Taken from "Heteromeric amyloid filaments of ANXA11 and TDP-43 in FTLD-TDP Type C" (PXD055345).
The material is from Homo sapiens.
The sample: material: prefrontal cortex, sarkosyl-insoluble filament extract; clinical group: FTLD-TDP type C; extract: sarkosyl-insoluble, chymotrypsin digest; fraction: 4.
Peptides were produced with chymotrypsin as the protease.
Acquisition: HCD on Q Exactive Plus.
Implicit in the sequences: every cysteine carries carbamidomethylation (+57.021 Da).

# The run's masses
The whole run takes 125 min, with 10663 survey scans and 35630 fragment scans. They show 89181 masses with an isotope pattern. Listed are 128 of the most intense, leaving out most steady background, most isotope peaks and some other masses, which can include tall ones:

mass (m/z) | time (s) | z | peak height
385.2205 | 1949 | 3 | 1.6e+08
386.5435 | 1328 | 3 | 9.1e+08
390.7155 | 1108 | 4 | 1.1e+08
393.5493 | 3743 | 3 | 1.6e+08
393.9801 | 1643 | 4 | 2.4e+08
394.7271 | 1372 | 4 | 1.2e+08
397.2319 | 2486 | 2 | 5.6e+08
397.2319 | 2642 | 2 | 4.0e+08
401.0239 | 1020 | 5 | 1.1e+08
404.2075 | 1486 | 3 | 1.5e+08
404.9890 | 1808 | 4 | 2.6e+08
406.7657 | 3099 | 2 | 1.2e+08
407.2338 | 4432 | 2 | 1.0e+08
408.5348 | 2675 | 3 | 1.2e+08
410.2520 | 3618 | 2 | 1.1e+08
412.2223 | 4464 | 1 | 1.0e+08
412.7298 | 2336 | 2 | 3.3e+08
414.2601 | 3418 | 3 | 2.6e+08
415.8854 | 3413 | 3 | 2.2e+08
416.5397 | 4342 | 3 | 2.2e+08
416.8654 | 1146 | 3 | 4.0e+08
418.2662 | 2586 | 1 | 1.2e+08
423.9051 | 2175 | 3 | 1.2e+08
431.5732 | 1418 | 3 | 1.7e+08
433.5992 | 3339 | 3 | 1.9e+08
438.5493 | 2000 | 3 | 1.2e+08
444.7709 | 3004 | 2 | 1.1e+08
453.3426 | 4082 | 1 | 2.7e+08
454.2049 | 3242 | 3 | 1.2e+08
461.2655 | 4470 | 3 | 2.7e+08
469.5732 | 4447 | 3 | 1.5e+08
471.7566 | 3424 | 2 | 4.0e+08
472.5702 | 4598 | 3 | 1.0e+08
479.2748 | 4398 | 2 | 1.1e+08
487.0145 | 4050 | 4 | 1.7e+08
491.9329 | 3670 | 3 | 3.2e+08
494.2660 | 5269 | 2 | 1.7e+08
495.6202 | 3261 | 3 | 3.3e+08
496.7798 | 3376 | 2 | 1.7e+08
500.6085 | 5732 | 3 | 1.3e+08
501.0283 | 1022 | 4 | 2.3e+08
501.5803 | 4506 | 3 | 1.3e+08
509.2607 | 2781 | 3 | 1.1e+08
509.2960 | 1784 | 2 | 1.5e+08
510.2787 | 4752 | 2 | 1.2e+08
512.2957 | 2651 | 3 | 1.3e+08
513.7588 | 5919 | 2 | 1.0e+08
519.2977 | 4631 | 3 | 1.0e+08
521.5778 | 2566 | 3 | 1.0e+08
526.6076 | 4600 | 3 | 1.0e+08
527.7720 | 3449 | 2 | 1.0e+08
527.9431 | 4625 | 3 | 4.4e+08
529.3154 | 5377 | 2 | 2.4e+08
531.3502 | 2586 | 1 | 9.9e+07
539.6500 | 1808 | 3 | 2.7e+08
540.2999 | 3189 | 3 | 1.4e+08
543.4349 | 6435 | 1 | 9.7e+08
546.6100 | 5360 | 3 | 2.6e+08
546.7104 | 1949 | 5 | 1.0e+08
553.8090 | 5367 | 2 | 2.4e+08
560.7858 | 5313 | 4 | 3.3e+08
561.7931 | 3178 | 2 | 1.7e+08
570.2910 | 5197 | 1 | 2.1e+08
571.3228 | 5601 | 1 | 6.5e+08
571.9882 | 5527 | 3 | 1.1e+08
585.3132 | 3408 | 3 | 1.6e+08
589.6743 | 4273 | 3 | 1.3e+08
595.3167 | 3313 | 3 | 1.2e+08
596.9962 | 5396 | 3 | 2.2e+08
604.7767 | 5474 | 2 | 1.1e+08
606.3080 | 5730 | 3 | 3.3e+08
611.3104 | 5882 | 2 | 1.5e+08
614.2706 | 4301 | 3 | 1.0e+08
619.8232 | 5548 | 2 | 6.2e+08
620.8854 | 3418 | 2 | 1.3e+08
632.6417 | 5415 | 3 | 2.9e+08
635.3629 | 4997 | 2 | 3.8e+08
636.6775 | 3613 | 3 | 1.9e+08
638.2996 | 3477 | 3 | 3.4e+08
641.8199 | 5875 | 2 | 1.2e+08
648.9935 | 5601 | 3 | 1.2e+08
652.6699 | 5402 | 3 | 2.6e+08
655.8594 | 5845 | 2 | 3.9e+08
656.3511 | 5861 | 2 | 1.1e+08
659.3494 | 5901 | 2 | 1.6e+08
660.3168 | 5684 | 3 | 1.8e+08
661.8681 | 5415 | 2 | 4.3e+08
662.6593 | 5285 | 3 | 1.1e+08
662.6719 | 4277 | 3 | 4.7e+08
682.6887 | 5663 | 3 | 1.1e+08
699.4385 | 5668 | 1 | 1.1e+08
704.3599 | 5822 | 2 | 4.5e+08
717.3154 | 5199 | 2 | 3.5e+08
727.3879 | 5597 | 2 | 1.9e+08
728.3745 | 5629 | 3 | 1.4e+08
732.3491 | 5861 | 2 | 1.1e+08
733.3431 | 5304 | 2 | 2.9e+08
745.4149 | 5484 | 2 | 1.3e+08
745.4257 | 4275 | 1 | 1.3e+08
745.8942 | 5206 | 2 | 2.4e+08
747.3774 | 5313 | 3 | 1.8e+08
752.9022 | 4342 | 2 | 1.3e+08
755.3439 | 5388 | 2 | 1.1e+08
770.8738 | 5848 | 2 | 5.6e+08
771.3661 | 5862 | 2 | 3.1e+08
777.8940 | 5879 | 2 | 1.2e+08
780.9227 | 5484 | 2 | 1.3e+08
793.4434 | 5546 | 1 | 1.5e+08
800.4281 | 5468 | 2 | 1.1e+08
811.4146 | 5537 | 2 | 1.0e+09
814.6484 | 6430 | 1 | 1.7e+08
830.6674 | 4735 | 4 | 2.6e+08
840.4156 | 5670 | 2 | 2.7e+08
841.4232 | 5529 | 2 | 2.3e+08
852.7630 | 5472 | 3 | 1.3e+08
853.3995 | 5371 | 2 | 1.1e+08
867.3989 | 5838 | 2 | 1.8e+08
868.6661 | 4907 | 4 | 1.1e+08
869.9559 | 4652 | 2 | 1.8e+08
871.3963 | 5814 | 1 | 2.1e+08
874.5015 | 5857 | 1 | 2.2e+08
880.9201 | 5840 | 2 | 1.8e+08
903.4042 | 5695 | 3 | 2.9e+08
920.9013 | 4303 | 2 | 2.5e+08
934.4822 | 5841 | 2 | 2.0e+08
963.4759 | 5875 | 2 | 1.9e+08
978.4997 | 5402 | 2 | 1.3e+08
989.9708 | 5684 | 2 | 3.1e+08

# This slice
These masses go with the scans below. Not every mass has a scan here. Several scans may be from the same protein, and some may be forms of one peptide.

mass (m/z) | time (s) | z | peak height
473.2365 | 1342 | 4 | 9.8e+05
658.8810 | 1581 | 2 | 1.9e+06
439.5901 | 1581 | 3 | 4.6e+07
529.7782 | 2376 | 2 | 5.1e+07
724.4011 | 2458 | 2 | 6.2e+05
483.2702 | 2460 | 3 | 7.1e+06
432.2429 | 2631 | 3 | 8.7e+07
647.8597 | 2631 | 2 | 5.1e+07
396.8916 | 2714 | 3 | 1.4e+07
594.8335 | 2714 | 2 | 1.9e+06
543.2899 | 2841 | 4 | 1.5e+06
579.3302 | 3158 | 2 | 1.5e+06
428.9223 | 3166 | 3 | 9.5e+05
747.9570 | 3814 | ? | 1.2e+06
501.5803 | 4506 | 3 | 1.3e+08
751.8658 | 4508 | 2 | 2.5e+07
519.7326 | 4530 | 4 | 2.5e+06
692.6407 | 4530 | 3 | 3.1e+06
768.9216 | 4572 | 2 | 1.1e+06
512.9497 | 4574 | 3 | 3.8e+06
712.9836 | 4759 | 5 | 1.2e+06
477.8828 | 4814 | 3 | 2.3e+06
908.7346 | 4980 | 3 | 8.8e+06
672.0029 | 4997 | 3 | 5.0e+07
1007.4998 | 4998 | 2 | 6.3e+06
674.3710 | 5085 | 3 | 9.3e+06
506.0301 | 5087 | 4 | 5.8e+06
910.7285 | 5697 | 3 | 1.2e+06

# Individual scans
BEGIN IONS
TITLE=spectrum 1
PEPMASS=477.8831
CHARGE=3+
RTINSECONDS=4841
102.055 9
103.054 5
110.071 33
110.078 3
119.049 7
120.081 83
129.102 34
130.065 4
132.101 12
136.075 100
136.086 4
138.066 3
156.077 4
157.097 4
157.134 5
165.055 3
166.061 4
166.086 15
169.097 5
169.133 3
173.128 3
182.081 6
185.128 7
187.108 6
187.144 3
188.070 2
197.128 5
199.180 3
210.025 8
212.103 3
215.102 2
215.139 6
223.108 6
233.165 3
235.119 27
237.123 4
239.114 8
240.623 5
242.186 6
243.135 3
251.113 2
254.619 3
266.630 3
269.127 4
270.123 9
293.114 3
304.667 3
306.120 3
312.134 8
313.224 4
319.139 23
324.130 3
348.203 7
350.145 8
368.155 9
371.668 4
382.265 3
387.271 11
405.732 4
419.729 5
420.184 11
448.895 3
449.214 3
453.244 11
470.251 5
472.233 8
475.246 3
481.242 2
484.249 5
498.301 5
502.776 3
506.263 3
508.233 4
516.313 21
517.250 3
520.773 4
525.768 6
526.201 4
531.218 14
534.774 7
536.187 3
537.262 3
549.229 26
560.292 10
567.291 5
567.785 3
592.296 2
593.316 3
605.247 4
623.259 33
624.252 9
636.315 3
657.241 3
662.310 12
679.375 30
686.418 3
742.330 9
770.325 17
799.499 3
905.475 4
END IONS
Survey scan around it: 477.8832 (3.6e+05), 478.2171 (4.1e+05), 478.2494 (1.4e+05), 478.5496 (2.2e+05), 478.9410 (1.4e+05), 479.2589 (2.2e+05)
Best candidate: PHLCDFIETHY, 99%
Annotated peaks: Imm-E = 102.055; Imm-H = 110.071; Imm-F = 120.081; Imm-Y = 136.075; y1 = 182.081; int IE-CO = 215.139; b2 = 235.119; int TH = 239.114; int IE = 243.135; b4(2+) = 254.619; b5(2+) = 312.134; y2 = 319.139; b3 = 348.203; int ETH-H2O = 350.145; int ETH = 368.155; y3 = 420.184; int IETH = 481.242; b4 = 508.233; y4-H2O = 531.218; y4 = 549.229; b5-H2O = 605.247; b5 = 623.259; y5 = 662.310; a6 = 742.330; b6 = 770.325

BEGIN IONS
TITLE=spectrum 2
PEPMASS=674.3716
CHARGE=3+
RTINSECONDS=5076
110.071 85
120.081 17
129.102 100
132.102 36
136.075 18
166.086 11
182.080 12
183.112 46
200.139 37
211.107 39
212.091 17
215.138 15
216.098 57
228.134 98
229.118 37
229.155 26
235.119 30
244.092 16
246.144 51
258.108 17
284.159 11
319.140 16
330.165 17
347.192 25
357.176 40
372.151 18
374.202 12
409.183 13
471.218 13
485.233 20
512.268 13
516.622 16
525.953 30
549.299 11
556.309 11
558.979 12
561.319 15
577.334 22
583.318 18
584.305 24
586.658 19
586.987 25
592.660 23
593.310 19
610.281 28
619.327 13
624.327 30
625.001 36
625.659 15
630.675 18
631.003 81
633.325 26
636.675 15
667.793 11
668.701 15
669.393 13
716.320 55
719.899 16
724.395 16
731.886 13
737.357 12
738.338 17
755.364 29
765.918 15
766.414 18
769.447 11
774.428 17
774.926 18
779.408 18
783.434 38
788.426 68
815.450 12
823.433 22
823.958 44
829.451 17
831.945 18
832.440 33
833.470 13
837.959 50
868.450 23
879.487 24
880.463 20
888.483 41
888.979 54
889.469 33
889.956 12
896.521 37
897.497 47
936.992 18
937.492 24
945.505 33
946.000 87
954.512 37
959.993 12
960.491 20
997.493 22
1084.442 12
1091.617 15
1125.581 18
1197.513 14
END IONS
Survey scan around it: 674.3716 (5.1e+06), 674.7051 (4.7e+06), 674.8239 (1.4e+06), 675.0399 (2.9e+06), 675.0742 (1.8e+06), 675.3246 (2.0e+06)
Best candidate: LNEQVKAIKELGDHVTNL, 99%
Annotated peaks: Imm-H = 110.071; y1 = 132.102; a2 = 200.139; b2-NH3 = 211.107; int TN = 216.098; b2 = 228.134; y2-NH3 = 229.118; int NE = 244.092; y2 = 246.144; int EQ = 258.108; y3-NH3 = 330.165; y3 = 347.192; b3 = 357.176; int NEQ = 372.151; int GDHV = 409.183; int NEQV = 471.218; b4 = 485.233; a5 = 556.309; b10(2+) = 577.334; y5 = 583.318; b5 = 584.305; y17(3+) = 636.675; p-NH3(3+) = 668.701; b13(2+) = 719.899; y7-H2O = 737.357; y7-NH3 = 738.338; y7 = 755.364; b7-NH3 = 766.414; b7 = 783.434; b14(2+) = 788.426; y15-H2O(2+) = 823.958; b15-NH3(2+) = 829.451; b15(2+) = 837.959; y8 = 868.450; b8-NH3 = 879.487; b16(2+) = 888.483; y16-NH3(2+) = 888.979; b8 = 896.521; y16(2+) = 897.497; b17-NH3(2+) = 936.992; b17-NH3(2+) iso1 = 937.492; b17(2+) = 945.505; y17-NH3(2+) = 946.000; y17(2+) = 954.512; y9 = 997.493; y10 = 1125.581

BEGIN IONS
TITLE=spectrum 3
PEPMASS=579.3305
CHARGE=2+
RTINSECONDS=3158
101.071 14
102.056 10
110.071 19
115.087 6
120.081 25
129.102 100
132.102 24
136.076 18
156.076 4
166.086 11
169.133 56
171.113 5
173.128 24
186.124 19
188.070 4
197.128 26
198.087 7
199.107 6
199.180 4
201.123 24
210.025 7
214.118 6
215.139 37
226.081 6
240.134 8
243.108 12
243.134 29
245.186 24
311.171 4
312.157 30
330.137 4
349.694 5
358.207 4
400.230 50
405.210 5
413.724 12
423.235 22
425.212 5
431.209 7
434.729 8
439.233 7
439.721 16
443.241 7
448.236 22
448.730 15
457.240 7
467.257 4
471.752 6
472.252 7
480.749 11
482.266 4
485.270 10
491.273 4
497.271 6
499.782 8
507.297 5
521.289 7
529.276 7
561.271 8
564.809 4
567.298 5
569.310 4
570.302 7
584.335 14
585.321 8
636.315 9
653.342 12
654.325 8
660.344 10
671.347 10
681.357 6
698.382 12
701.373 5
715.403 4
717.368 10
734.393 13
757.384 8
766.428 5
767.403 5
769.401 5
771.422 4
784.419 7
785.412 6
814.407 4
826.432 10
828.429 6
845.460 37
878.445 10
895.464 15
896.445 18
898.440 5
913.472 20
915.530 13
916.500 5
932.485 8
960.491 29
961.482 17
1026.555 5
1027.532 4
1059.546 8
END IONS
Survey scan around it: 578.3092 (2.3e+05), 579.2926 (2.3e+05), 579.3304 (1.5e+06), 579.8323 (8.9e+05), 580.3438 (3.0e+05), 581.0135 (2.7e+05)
Best candidate: LEKNVNQSLL, 99%
Annotated peaks: Imm-Q = 101.071; Imm-E = 102.056; y1 = 132.102; a2 = 215.139; b2 = 243.134; y2 = 245.186; int NQS = 330.137; b6(2+) = 349.694; b7-NH3(2+) = 405.210; b7(2+) = 413.724; b8-H2O(2+) = 448.236; b8-NH3(2+) = 448.730; b8(2+) = 457.240; b4-H2O = 467.257; b4 = 485.270; b5 = 584.335; b6-NH3 = 681.357; b6 = 698.382; b7 = 826.432; b8-H2O = 895.464; b8-NH3 = 896.445; b8 = 913.472; y8 = 915.530; b9 = 1026.555; y9-NH3 = 1027.532

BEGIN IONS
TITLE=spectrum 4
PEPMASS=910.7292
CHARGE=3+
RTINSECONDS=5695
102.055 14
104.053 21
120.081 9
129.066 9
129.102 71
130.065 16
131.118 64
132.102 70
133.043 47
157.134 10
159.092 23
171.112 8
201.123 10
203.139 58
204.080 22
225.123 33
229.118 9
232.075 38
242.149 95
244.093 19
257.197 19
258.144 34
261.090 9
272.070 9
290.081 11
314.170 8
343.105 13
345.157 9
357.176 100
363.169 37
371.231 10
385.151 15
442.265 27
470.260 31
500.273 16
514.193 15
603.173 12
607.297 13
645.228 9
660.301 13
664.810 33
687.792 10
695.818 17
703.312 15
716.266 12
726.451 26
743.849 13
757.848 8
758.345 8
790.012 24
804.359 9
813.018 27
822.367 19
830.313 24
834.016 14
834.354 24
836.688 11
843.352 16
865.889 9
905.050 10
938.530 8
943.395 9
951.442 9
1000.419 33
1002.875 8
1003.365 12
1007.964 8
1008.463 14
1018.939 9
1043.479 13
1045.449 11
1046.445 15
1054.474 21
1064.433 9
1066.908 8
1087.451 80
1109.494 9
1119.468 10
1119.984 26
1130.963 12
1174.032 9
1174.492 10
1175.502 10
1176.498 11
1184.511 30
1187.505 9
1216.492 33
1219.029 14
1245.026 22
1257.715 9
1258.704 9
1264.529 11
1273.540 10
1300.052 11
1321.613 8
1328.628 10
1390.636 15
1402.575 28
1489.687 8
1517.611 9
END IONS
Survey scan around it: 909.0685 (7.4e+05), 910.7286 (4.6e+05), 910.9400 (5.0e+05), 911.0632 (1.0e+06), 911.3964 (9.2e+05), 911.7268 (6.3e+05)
Best candidate: LQDIKKPDCDDWESGLNAMECAL + a sodium ion in place of a proton (+21.982 Da) (site open), 90%
Annotated peaks: Imm-E = 102.055; Imm-M = 104.053; y1 = 132.102; Imm-C(cam) = 133.043; Imm-W = 159.092; int GL = 171.112; int DI-CO = 201.123; y2 = 203.139; int CA-CO = 204.080; b2-NH3 = 225.123; int DI = 229.118; int CA = 232.075; b2 = 242.149; int QD = 244.093; int KK = 257.197; int SGL = 258.144; y3-H2O = 345.157; b3 = 357.176; y3 = 363.169; a4 = 442.265; b4 = 470.260; y4 = 514.193; int PDCDD = 603.173; b10(2+) = 607.297; y5 = 645.228; b11(2+) = 664.810; y6 = 716.266; b6 = 726.451; b12(2+) = 757.848; b12(2+) iso1 = 758.345; b13(2+) = 822.367; y7 = 830.313; b14(2+) = 865.889; p-NH3(3+) = 905.050; b8 = 938.530; y8 = 943.395; y9 = 1000.419; b17(2+) = 1007.964; b17(2+) iso1 = 1008.463; b18(2+) = 1043.479; y18(2+) = 1066.908; y10 = 1087.451; y19(2+) = 1130.963; b20-H2O(2+) = 1175.502; b20(2+) = 1184.511; y20(2+) = 1187.505; y11 = 1216.492; y21(2+) = 1245.026; b21(2+) = 1264.529; b22(2+) = 1300.052; b11 = 1328.628; y12 = 1402.575; y13 = 1517.611

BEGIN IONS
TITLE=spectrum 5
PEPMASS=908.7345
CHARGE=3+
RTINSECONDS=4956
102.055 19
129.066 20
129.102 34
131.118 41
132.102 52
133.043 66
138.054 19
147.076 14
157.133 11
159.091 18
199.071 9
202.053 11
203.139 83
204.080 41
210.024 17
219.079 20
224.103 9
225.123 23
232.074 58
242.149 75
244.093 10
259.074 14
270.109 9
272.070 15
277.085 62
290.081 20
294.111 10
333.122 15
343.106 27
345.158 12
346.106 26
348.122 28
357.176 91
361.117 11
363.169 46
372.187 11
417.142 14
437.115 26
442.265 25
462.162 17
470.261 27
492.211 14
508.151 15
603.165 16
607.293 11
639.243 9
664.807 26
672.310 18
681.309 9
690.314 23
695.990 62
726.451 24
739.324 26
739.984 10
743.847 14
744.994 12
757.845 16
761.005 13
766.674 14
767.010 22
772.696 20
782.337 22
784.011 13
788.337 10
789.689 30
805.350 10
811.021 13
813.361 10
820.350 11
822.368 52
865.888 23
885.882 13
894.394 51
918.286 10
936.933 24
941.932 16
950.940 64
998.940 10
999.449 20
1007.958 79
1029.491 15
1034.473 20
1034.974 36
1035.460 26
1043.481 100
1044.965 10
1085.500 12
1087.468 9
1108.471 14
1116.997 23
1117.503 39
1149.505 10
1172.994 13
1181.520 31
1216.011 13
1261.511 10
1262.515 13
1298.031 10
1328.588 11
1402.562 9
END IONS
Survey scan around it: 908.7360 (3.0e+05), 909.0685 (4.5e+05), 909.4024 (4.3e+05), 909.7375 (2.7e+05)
Against scan 4, the neutral mass is about 5.98 Da lighter. Shared peaks include scan 4's b12(2+), b13(2+), b14(2+), b17(2+), b18(2+), y1, y2 and y3. Shifted by that mass, divided by the ion's charge: scan 4's b20(2+) to 1181.520, y5 to 639.243.
Best candidate: LQDIKKPDCDDWESGLNAM(ox)ECAL, 99%
Annotated peaks: Imm-E = 102.055; y1 = 132.102; Imm-C(cam) = 133.043; Imm-W = 159.091; y2 = 203.139; int CA-CO = 204.080; int AM(ox) = 219.079; b2-NH3 = 225.123; int CA = 232.074; b2 = 242.149; int QD = 244.093; int M(ox)E-H2O = 259.074; int EC-H2O = 272.070; int M(ox)E = 277.085; int EC = 290.081; int NAM(ox) = 333.122; int ECA-H2O = 343.106; y3-H2O = 345.158; int AM(ox)E = 348.122; b3 = 357.176; int ECA = 361.117; y3 = 363.169; int SGLN = 372.187; int DDW = 417.142; int M(ox)EC = 437.115; a4 = 442.265; int NAM(ox)E = 462.162; b4 = 470.261; y4 = 492.211; int AM(ox)EC = 508.151; b10(2+) = 607.293; y5 = 639.243; b11(2+) = 664.807; b6 = 726.451; b12(2+) = 757.845; b13-H2O(2+) = 813.361; b13(2+) = 822.368; b14(2+) = 865.888; b15-NH3(2+) = 885.882; b15(2+) = 894.394; b16-H2O(2+) = 941.932; b16(2+) = 950.940; b17-H2O(2+) = 998.940; b17-NH3(2+) = 999.449; b17(2+) = 1007.958; b18-H2O(2+) = 1034.473; b18-NH3(2+) = 1034.974; b18(2+) = 1043.481; b19-NH3(2+) = 1108.471; b19(2+) = 1116.997; b19(2+) iso1 = 1117.503; b20-NH3(2+) = 1172.994; b20(2+) = 1181.520

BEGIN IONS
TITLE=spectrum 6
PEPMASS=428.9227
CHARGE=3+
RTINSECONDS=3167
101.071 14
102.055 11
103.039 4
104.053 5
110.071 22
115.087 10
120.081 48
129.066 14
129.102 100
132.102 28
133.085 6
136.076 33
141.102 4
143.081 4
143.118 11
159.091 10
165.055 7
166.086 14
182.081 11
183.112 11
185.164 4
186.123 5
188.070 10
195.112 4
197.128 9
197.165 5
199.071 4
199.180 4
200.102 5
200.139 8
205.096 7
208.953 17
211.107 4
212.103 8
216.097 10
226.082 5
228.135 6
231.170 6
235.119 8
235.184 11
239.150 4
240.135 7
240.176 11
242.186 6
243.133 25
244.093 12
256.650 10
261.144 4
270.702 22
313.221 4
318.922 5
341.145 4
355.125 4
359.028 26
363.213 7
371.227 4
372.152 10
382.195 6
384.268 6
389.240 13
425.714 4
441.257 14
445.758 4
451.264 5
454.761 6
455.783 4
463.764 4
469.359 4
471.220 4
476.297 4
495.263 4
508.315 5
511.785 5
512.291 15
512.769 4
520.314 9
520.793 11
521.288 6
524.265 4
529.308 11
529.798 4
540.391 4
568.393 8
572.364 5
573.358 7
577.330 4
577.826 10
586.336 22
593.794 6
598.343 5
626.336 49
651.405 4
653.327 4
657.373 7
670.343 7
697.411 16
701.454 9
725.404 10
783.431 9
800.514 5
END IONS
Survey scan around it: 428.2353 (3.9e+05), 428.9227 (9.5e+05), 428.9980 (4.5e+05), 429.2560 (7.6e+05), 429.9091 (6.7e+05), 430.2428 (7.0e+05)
Against scan 2, the neutral mass is about 736.35 Da lighter. Shared peaks include scan 2's b2, b7, b10(2+) and y1. Shifted by that mass, divided by the ion's charge: that scan's y9 to 261.144 (y2 here), y10 to 389.240 (y3 here), y17(2+) to 586.336 (y10(2+) here).
Best candidate: LNEQVKAIKEL, 99%
Annotated peaks: Imm-Q = 101.071; Imm-E = 102.055; y1 = 132.102; a2 = 200.139; b2-NH3 = 211.107; b2 = 228.135; y2-H2O = 243.133; y2 = 261.144; y3-H2O = 371.227; y3 = 389.240; y8-H2O(2+) = 455.783; y9-H2O(2+) = 520.314; y9-NH3(2+) = 520.793; y9(2+) = 529.308; y5 = 573.358; b10(2+) = 577.330; y10-NH3(2+) = 577.826; y10(2+) = 586.336; y6 = 701.454; b7 = 783.431; y7 = 800.514

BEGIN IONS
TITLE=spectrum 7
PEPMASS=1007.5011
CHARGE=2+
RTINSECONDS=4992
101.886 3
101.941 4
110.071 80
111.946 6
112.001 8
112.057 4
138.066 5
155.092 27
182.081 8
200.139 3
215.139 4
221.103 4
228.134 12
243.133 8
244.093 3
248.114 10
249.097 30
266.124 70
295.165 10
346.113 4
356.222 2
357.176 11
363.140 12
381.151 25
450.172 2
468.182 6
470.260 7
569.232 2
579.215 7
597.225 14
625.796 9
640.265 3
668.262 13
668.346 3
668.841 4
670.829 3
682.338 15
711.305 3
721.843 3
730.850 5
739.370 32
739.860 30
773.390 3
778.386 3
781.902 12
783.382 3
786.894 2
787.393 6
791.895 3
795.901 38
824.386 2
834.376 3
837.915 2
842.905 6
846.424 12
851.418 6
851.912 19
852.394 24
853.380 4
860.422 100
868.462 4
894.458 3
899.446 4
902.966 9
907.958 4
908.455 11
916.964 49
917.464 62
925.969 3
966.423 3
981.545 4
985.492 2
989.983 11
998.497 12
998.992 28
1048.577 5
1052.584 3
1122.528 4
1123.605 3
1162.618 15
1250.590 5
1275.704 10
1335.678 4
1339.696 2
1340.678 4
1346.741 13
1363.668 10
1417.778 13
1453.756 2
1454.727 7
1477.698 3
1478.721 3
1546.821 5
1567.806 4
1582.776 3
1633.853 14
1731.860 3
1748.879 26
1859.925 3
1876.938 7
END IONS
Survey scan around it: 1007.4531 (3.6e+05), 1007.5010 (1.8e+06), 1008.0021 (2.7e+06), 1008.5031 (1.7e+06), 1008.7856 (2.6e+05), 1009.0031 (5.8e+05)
Best candidate: HQDSEAAINRQINLELY, 99%
Annotated peaks: Imm-H = 110.071; y1 = 182.081; int IN-CO = 200.139; int LE-CO = 215.139; int IN = 228.134; int LE = 243.133; int QD = 244.093; b2-H2O = 248.114; b2-NH3 = 249.097; b2 = 266.124; y2 = 295.165; int NLE = 357.176; b3-H2O = 363.140; b3 = 381.151; b4-H2O = 450.172; b4 = 468.182; int INLE = 470.260; a5 = 569.232; b5-H2O = 579.215; b5 = 597.225; b11(2+) = 625.796; a6 = 640.265; b6 = 668.262; b12(2+) = 682.338; b13-NH3(2+) = 730.850; b14-H2O(2+) = 786.894; b14-NH3(2+) = 787.393; b14(2+) = 795.901; b8-H2O = 834.376; b15-H2O(2+) = 851.418; b15-NH3(2+) = 851.912; b15(2+) = 860.422; b16-H2O(2+) = 907.958; b16-NH3(2+) = 908.455; b16(2+) = 916.964; b16(2+) iso1 = 917.464; b9 = 966.423; p-H2O(2+) = 998.497; p-NH3(2+) = 998.992; y8 = 1048.577; b10 = 1122.528; y9 = 1162.618; b11 = 1250.590; y10 = 1275.704; a12 = 1335.678; y11 = 1346.741; b12 = 1363.668; y12 = 1417.778; b13 = 1477.698; y13 = 1546.821; y14 = 1633.853; y15-NH3 = 1731.860; y15 = 1748.879; y16-NH3 = 1859.925; y16 = 1876.938

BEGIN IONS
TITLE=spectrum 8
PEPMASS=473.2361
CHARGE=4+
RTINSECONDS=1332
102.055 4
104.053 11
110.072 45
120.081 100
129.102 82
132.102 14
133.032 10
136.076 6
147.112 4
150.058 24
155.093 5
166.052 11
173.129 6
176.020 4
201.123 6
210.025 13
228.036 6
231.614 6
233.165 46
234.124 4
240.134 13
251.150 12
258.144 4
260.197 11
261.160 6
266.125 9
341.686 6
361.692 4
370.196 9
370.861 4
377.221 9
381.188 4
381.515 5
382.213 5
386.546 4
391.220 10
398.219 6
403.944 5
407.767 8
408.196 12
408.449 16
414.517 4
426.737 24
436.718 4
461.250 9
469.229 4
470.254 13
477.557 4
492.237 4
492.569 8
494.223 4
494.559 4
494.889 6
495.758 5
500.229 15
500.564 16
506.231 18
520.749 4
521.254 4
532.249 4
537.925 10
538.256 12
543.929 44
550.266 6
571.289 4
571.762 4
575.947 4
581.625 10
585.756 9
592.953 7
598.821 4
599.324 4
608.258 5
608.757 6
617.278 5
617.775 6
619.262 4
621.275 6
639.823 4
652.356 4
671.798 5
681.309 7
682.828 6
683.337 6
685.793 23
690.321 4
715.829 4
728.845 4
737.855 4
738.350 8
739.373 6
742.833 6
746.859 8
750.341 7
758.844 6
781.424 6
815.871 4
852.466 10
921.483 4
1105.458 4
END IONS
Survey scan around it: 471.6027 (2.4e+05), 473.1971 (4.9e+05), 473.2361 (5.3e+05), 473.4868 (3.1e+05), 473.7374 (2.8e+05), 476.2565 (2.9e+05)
Best candidate: FLHQSHEEREHAEKL, 99%
Annotated peaks: Imm-E = 102.055; Imm-H = 110.072; Imm-F = 120.081; y1 = 132.102; a2 = 233.165; y2 = 260.197; b2 = 261.160; b3 = 398.219; y13(4+) = 408.196; y13(4+) iso1 = 408.449; b11(3+) = 477.557; y13(3+) = 543.929; y14(3+) = 581.625; y11(2+) = 682.828; b11(2+) = 715.829; y12-H2O(2+) = 737.855; y12-NH3(2+) = 738.350; b12-NH3(2+) = 742.833; y12(2+) = 746.859; b13(2+) = 815.871

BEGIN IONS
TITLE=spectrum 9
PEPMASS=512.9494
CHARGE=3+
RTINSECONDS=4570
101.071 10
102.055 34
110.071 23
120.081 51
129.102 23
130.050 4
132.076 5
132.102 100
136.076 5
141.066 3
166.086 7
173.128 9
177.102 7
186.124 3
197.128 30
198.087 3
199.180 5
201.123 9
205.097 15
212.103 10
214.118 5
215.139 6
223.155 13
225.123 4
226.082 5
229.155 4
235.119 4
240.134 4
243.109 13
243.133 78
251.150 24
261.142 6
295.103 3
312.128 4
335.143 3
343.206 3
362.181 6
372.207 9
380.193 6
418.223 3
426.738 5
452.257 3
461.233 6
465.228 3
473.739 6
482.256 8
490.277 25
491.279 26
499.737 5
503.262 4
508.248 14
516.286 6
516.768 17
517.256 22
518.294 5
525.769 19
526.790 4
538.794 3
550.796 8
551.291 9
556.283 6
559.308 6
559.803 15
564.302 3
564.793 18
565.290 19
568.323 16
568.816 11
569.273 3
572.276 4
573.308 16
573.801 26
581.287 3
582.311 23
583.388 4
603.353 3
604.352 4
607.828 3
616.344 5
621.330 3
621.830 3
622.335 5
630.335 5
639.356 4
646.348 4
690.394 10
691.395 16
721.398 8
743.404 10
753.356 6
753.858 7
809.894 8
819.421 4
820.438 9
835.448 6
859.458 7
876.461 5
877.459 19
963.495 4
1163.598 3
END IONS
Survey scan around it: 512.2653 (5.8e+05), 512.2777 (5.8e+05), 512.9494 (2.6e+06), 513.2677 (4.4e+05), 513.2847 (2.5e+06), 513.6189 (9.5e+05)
Best candidate: HLEKNVNQSLLEL, 99%
Annotated peaks: Imm-Q = 101.071; Imm-E = 102.055; Imm-H = 110.071; y1 = 132.102; int SL-CO = 173.128; int NV-CO = 186.124; int SL = 201.123; int NV = 214.118; a2 = 223.155; int NQ = 243.109; y2-H2O = 243.133; b2 = 251.150; y2 = 261.142; b3-H2O = 362.181; b3 = 380.193; b7(2+) = 418.223; b8-NH3(2+) = 473.739; b8(2+) = 482.256; b4-H2O = 490.277; b9-H2O(2+) = 516.768; b9-NH3(2+) = 517.256; b9(2+) = 525.769; b10-H2O(2+) = 573.308; b10-NH3(2+) = 573.801; b10(2+) = 582.311; b5 = 622.335; b11-NH3(2+) = 630.335; y12-H2O(2+) = 691.395; b6 = 721.398; b7 = 835.448; b8 = 963.495; b10 = 1163.598

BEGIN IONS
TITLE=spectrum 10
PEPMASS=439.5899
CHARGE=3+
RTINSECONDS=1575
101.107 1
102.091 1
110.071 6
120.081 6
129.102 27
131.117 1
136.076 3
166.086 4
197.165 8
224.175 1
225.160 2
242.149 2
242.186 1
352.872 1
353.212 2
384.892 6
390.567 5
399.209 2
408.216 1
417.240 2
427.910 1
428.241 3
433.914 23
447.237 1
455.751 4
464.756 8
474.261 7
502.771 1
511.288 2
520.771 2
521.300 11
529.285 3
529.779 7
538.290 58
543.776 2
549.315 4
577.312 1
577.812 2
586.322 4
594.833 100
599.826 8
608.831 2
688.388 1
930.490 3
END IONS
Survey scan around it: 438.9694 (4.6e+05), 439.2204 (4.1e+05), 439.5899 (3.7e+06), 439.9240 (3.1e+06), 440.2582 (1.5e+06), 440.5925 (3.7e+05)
Best candidate: KLQNQRGGRIF, 99%
Annotated peaks: a1 = 101.107; Imm-F = 120.081; y1 = 166.086; b2-H2O = 224.175; b2-NH3 = 225.160; int LQ = 242.149; b2 = 242.186; y6(2+) = 353.212; int NQR = 399.209; y7(2+) = 417.240; p-NH3(3+) = 433.914; y8(2+) = 474.261; b9-NH3(2+) = 511.288; y9-NH3(2+) = 529.779; y9(2+) = 538.290; y5 = 549.315; y10-NH3(2+) = 586.322; y10(2+) = 594.833; y6-NH3 = 688.388; y8-NH3 = 930.490

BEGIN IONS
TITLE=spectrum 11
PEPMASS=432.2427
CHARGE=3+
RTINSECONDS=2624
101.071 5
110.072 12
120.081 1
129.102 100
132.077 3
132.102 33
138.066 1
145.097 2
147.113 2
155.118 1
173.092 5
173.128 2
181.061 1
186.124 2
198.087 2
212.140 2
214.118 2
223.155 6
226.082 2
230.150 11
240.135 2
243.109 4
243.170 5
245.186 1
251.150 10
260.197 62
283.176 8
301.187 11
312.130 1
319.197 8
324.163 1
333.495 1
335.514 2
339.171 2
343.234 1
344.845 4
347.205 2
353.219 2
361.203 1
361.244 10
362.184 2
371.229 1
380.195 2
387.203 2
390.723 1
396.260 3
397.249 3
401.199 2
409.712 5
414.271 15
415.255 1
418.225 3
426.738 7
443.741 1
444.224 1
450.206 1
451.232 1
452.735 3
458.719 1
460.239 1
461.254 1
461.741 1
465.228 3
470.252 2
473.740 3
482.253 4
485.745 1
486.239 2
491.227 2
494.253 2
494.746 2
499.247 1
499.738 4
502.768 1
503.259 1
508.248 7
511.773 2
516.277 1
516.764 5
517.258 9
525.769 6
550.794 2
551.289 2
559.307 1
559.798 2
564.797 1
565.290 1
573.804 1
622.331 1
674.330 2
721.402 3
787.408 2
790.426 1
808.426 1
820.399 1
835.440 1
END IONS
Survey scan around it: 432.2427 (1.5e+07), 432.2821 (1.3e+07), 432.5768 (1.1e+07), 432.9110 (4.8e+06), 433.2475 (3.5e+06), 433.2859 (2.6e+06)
Compared with scan 3, this peptide measures about 137.06 Da heavier. Recurring here: scan 3's y1 and y2. Moved by the same mass, divided by the ion's charge: that scan's b2 to 380.195 (b3 here), b4 to 622.331 (b5 here), b5 to 721.402 (b6 here), b6 to 835.440 (b7 here), b6(2+) to 418.225 (b7(2+) here).
Best candidate: HLEKNVNQSLL, 99%
Annotated peaks: Imm-Q = 101.071; Imm-H = 110.072; y1 = 132.102; a2 = 223.155; y2 = 245.186; b2 = 251.150; int LEK-H2O = 353.219; b6(2+) = 361.203; b3-H2O = 362.184; int LEK = 371.229; b3 = 380.195; b7-NH3(2+) = 409.712; b7(2+) = 418.225; b8-NH3(2+) = 473.740; b8(2+) = 482.253; b9-H2O(2+) = 516.764; b9-NH3(2+) = 517.258; b9(2+) = 525.769; b10-NH3(2+) = 573.804; b5 = 622.331; b6 = 721.402; b7 = 835.440

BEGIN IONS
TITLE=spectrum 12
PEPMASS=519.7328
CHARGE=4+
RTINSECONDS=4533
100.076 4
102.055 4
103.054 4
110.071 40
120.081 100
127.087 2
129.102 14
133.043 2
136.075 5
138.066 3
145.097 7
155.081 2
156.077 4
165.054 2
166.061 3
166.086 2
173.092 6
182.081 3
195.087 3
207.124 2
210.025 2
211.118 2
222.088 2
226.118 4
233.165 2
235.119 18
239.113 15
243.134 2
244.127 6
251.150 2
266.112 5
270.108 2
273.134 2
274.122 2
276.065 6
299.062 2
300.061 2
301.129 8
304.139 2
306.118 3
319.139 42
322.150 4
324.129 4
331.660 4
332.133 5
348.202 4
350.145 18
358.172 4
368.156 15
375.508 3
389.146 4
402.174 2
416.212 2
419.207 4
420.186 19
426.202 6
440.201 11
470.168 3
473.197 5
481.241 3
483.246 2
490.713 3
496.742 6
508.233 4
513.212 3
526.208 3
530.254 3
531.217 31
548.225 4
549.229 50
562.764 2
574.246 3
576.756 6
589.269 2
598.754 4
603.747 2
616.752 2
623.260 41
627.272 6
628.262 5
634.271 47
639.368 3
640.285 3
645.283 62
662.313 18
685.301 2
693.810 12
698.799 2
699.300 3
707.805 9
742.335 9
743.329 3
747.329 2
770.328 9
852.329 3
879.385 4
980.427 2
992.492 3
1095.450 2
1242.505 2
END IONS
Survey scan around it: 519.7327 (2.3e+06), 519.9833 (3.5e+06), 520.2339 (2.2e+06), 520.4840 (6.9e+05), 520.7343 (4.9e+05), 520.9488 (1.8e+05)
Relative to scan 1, the neutral mass is about 644.27 Da heavier. The peaks in common include scan 1's y1, y2, y3, y4 and y5. Moved by the same mass, divided by the ion's charge: scan 1's b2 to 879.385 (b8 here), b4(2+) to 576.756 (b10(2+) here), b5(2+) to 634.271 (b11(2+) here).
Best candidate: ATDKNDPHLCDFIETHY, 99%
Annotated peaks: Imm-E = 102.055; Imm-H = 110.071; Imm-F = 120.081; Imm-C(cam) = 133.043; Imm-Y = 136.075; a2 = 145.097; b2-H2O = 155.081; b2 = 173.092; y1 = 182.081; int PH-CO = 207.124; int TH-CO = 211.118; int PH = 235.119; int TH = 239.113; int IE = 243.134; int DK = 244.127; int HL = 251.150; y4-H2O(2+) = 266.112; b3-H2O = 270.108; int LC = 274.122; int CD = 276.065; y2-H2O = 301.129; y2 = 319.139; y5(2+) = 331.660; int PHL = 348.202; int DPH = 350.145; int DKN = 358.172; int ETH = 368.156; int LCD = 389.146; y3-H2O = 402.174; b4 = 416.212; y3 = 420.186; b8(2+) = 440.201; int DKND = 473.197; int IETH = 481.241; b9(2+) = 496.742; int PHLC = 508.233; int HLCD = 526.208; b5 = 530.254; y4-H2O = 531.217; y4 = 549.229; b10(2+) = 576.756; int PHLCD = 623.260; b6-H2O = 627.272; b6-NH3 = 628.262; b11(2+) = 634.271; b6 = 645.283; y5 = 662.313; b12-H2O(2+) = 698.799; b12-H2O(2+) iso1 = 699.300; b12(2+) = 707.805; b7 = 742.335; int PHLCDF = 770.328; b8 = 879.385

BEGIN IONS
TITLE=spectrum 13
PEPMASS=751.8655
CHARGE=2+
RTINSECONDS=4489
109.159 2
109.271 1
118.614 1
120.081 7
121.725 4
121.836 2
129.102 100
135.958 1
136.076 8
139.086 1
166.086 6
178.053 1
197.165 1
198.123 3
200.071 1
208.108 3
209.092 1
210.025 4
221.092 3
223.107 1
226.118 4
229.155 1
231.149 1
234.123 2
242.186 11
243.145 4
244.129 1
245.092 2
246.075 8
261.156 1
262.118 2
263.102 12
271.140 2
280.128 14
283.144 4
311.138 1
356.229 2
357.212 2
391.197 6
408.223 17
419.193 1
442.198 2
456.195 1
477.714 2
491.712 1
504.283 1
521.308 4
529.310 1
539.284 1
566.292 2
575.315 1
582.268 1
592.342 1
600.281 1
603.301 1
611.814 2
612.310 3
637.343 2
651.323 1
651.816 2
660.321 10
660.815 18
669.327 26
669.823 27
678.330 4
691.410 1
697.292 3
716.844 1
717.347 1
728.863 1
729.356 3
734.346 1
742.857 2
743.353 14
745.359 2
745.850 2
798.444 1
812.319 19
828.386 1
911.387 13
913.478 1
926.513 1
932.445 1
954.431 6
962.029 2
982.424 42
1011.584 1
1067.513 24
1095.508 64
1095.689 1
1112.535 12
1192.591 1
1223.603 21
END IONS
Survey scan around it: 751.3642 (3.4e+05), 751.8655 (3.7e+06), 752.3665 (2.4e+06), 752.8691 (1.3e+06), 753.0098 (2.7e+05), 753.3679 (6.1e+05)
Best candidate: YFDRDDVALKNF, 98%
Annotated peaks: Imm-F = 120.081; Imm-Y = 136.076; y1 = 166.086; int LK = 242.186; int KN = 243.145; y2-H2O = 262.118; y2-NH3 = 263.102; y2 = 280.128; a2 = 283.144; b2 = 311.138; int LKN = 356.229; y3-NH3 = 391.197; y3 = 408.223; b7(2+) = 456.195; b8(2+) = 491.712; y4-NH3 = 504.283; y4 = 521.308; y9(2+) = 539.284; y5-NH3 = 575.315; b4 = 582.268; y5 = 592.342; b10-H2O(2+) = 603.301; b10(2+) = 612.310; b11-H2O(2+) = 660.321; b11-NH3(2+) = 660.815; b11(2+) = 669.327; b11(2+) iso1 = 669.823; y6 = 691.410; b5 = 697.292; p-H2O(2+) = 742.857; p-NH3(2+) = 743.353; b6 = 812.319; b7 = 911.387; a8 = 954.431; b8 = 982.424; a9 = 1067.513; b9 = 1095.508; y10 = 1192.591; b10 = 1223.603

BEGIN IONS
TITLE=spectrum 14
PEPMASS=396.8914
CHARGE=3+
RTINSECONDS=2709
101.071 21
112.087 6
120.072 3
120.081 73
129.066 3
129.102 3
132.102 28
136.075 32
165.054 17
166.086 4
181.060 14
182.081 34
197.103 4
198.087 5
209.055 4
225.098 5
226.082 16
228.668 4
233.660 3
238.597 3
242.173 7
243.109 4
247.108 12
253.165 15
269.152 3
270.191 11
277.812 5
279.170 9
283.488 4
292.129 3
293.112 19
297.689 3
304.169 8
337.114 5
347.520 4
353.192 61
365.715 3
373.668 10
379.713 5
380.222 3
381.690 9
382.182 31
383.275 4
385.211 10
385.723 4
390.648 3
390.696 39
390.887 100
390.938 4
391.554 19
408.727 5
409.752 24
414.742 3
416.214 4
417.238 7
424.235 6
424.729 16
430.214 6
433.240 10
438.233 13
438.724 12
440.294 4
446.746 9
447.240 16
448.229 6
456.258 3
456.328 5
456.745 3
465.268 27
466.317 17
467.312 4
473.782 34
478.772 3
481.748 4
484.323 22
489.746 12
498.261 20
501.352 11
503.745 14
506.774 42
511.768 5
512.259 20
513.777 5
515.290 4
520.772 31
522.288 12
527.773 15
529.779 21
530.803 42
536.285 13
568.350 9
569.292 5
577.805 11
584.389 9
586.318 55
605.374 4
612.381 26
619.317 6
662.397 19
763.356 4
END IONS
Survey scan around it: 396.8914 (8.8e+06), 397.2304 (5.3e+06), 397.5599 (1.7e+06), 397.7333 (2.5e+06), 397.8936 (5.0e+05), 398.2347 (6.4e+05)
Best candidate: QNQRGGRIFL, 99%
Annotated peaks: a1 = 101.071; Imm-R-NH3 = 112.087; Imm-F = 120.081; y1 = 132.102; b2-H2O = 225.098; b2-NH3 = 226.082; b2 = 243.109; y2 = 279.170; b7-NH3(2+) = 390.696; p-H2O(3+) = 390.887; y7(2+) = 409.752; b8-H2O(2+) = 446.746; b8-NH3(2+) = 447.240; y8-NH3(2+) = 465.268; y8(2+) = 473.782; b9-NH3(2+) = 520.772; y9-NH3(2+) = 522.288; y9(2+) = 530.803; y5 = 605.374; y6 = 662.397

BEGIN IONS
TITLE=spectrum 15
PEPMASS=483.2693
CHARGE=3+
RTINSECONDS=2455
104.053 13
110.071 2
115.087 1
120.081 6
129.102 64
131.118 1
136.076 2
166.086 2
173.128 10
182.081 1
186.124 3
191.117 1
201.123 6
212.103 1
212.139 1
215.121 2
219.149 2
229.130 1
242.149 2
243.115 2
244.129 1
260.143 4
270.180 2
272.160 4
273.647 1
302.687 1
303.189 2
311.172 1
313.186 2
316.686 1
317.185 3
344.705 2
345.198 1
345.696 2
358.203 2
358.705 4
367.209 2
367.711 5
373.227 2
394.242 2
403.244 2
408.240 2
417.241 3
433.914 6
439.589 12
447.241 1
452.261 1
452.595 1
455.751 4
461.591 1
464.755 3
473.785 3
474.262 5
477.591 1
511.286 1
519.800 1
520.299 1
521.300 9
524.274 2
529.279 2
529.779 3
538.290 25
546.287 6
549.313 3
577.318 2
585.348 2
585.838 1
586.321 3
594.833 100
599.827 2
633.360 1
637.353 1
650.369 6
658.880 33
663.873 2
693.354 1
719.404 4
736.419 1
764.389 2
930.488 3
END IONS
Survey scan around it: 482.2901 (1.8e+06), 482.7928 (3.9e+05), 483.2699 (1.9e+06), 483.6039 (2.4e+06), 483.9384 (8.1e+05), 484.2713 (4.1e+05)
Compared with scan 10, this peptide measures about 131.04 Da heavier. The peaks in common include that scan's y1, y5, y7(2+), y8(2+), y9(2+) and y10(2+). Moved by the same mass: that scan's b2 to 373.227 (b3 here).
Best candidate: MKLQNQRGGRIF, 99%
Annotated peaks: Imm-M = 104.053; Imm-F = 120.081; y1 = 166.086; int LQ = 242.149; b2-NH3 = 243.115; b2 = 260.143; b3 = 373.227; y7(2+) = 417.241; y11(3+) = 439.589; y8(2+) = 474.262; p-NH3(3+) = 477.591; y9-NH3(2+) = 529.779; y9(2+) = 538.290; y5 = 549.313; y10-NH3(2+) = 586.321; y10(2+) = 594.833; y11-NH3(2+) = 650.369; y11(2+) = 658.880; y8-NH3 = 930.488

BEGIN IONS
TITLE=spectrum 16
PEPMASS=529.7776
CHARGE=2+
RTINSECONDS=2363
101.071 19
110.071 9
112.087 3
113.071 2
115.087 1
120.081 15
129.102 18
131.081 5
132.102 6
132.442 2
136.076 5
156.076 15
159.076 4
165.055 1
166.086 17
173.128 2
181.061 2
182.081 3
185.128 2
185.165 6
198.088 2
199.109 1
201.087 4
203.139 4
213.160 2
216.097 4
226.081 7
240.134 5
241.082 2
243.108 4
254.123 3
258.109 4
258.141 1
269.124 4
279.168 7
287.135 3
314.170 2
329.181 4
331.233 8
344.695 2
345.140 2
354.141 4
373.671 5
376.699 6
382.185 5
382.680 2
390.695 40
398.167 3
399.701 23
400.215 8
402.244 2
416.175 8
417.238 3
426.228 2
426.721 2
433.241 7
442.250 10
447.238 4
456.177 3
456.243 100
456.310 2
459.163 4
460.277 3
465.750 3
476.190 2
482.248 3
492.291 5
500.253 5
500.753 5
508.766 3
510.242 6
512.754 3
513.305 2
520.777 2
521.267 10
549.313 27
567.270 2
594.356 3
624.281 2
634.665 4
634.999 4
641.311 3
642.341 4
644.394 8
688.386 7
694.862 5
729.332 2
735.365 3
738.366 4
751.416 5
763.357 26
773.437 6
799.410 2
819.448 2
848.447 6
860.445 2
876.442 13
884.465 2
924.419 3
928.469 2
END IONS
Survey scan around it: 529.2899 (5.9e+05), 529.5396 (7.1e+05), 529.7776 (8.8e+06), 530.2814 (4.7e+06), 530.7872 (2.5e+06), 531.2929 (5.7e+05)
Compared with scan 10, this peptide measures about 258.21 Da lighter. The peaks in common include scan 10's y1, y5 and y7(2+).
Best candidate: (pyro)-QNQRGGRIF, 99%
Annotated peaks: Imm-Q = 101.071; Imm-R-NH3 = 112.087; Imm-F = 120.081; y1 = 166.086; a2 = 198.088; b2 = 226.081; y2 = 279.168; y6-NH3(2+) = 344.695; b3 = 354.141; b7-NH3(2+) = 382.185; b7(2+) = 390.695; y7(2+) = 417.238; b8(2+) = 447.238; y8-NH3(2+) = 465.750; a4 = 482.248; y4 = 492.291; b4 = 510.242; p-H2O(2+) = 520.777; p-NH3(2+) = 521.267; y5 = 549.313; b5 = 567.270; b6 = 624.281; y6-NH3 = 688.386; b7-NH3 = 763.357; b8-NH3 = 876.442

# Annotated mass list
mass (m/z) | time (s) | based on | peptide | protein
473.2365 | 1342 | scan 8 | FLHQSHEEREHAEKL | FTH1
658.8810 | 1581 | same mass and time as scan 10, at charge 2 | KLQNQRGGRIF | FTH1
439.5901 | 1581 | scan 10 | KLQNQRGGRIF | FTH1
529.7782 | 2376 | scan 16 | (pyro)-QNQRGGRIF | FTH1
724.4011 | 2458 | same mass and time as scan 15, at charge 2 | MKLQNQRGGRIF | FTH1
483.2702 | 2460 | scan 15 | MKLQNQRGGRIF | FTH1
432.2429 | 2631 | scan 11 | HLEKNVNQSLL | FTH1 (or a close relative)
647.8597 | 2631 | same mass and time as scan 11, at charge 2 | HLEKNVNQSLL | FTH1 (or a close relative)
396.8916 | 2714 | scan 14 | QNQRGGRIFL | FTH1
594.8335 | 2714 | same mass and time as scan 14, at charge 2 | QNQRGGRIFL | FTH1
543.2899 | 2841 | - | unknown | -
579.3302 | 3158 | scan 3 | LEKNVNQSLL | FTH1 (or a close relative)
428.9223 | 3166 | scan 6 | LNEQVKAIKEL | FTH1
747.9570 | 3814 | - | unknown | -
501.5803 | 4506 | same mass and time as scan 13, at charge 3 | YFDRDDVALKNF | FTH1
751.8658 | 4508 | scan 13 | YFDRDDVALKNF | FTH1
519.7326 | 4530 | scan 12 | ATDKNDPHLCDFIETHY | FTH1
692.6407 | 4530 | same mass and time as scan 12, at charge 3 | ATDKNDPHLCDFIETHY | FTH1
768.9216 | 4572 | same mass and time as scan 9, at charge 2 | HLEKNVNQSLLEL | FTH1
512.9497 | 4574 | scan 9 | HLEKNVNQSLLEL | FTH1
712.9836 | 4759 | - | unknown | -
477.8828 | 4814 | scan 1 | PHLCDFIETHY | FTH1
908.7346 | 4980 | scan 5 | LQDIKKPDCDDWESGLNAM(ox)ECAL | FTH1
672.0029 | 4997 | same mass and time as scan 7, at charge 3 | HQDSEAAINRQINLELY | FTH1
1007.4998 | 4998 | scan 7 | HQDSEAAINRQINLELY | FTH1
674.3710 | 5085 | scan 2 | LNEQVKAIKELGDHVTNL | FTH1
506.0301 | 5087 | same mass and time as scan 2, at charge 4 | LNEQVKAIKELGDHVTNL | FTH1
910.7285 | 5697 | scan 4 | LQDIKKPDCDDWESGLNAMECAL with a sodium ion in place of a proton (+21.982 Da); the site is not settled | FTH1

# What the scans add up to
- Scans 1, 2, 3, 4, 5, 6, 7, 8, 9, 10, 11, 12, 13, 14, 15 and 16: 15 peptides of Ferritin heavy chain (FTH1, P02794). These scans cover residues 14-30, 41-52, 56-118 and 122-156 of its 183 residues. 2 of the peptides could also come from a close relative.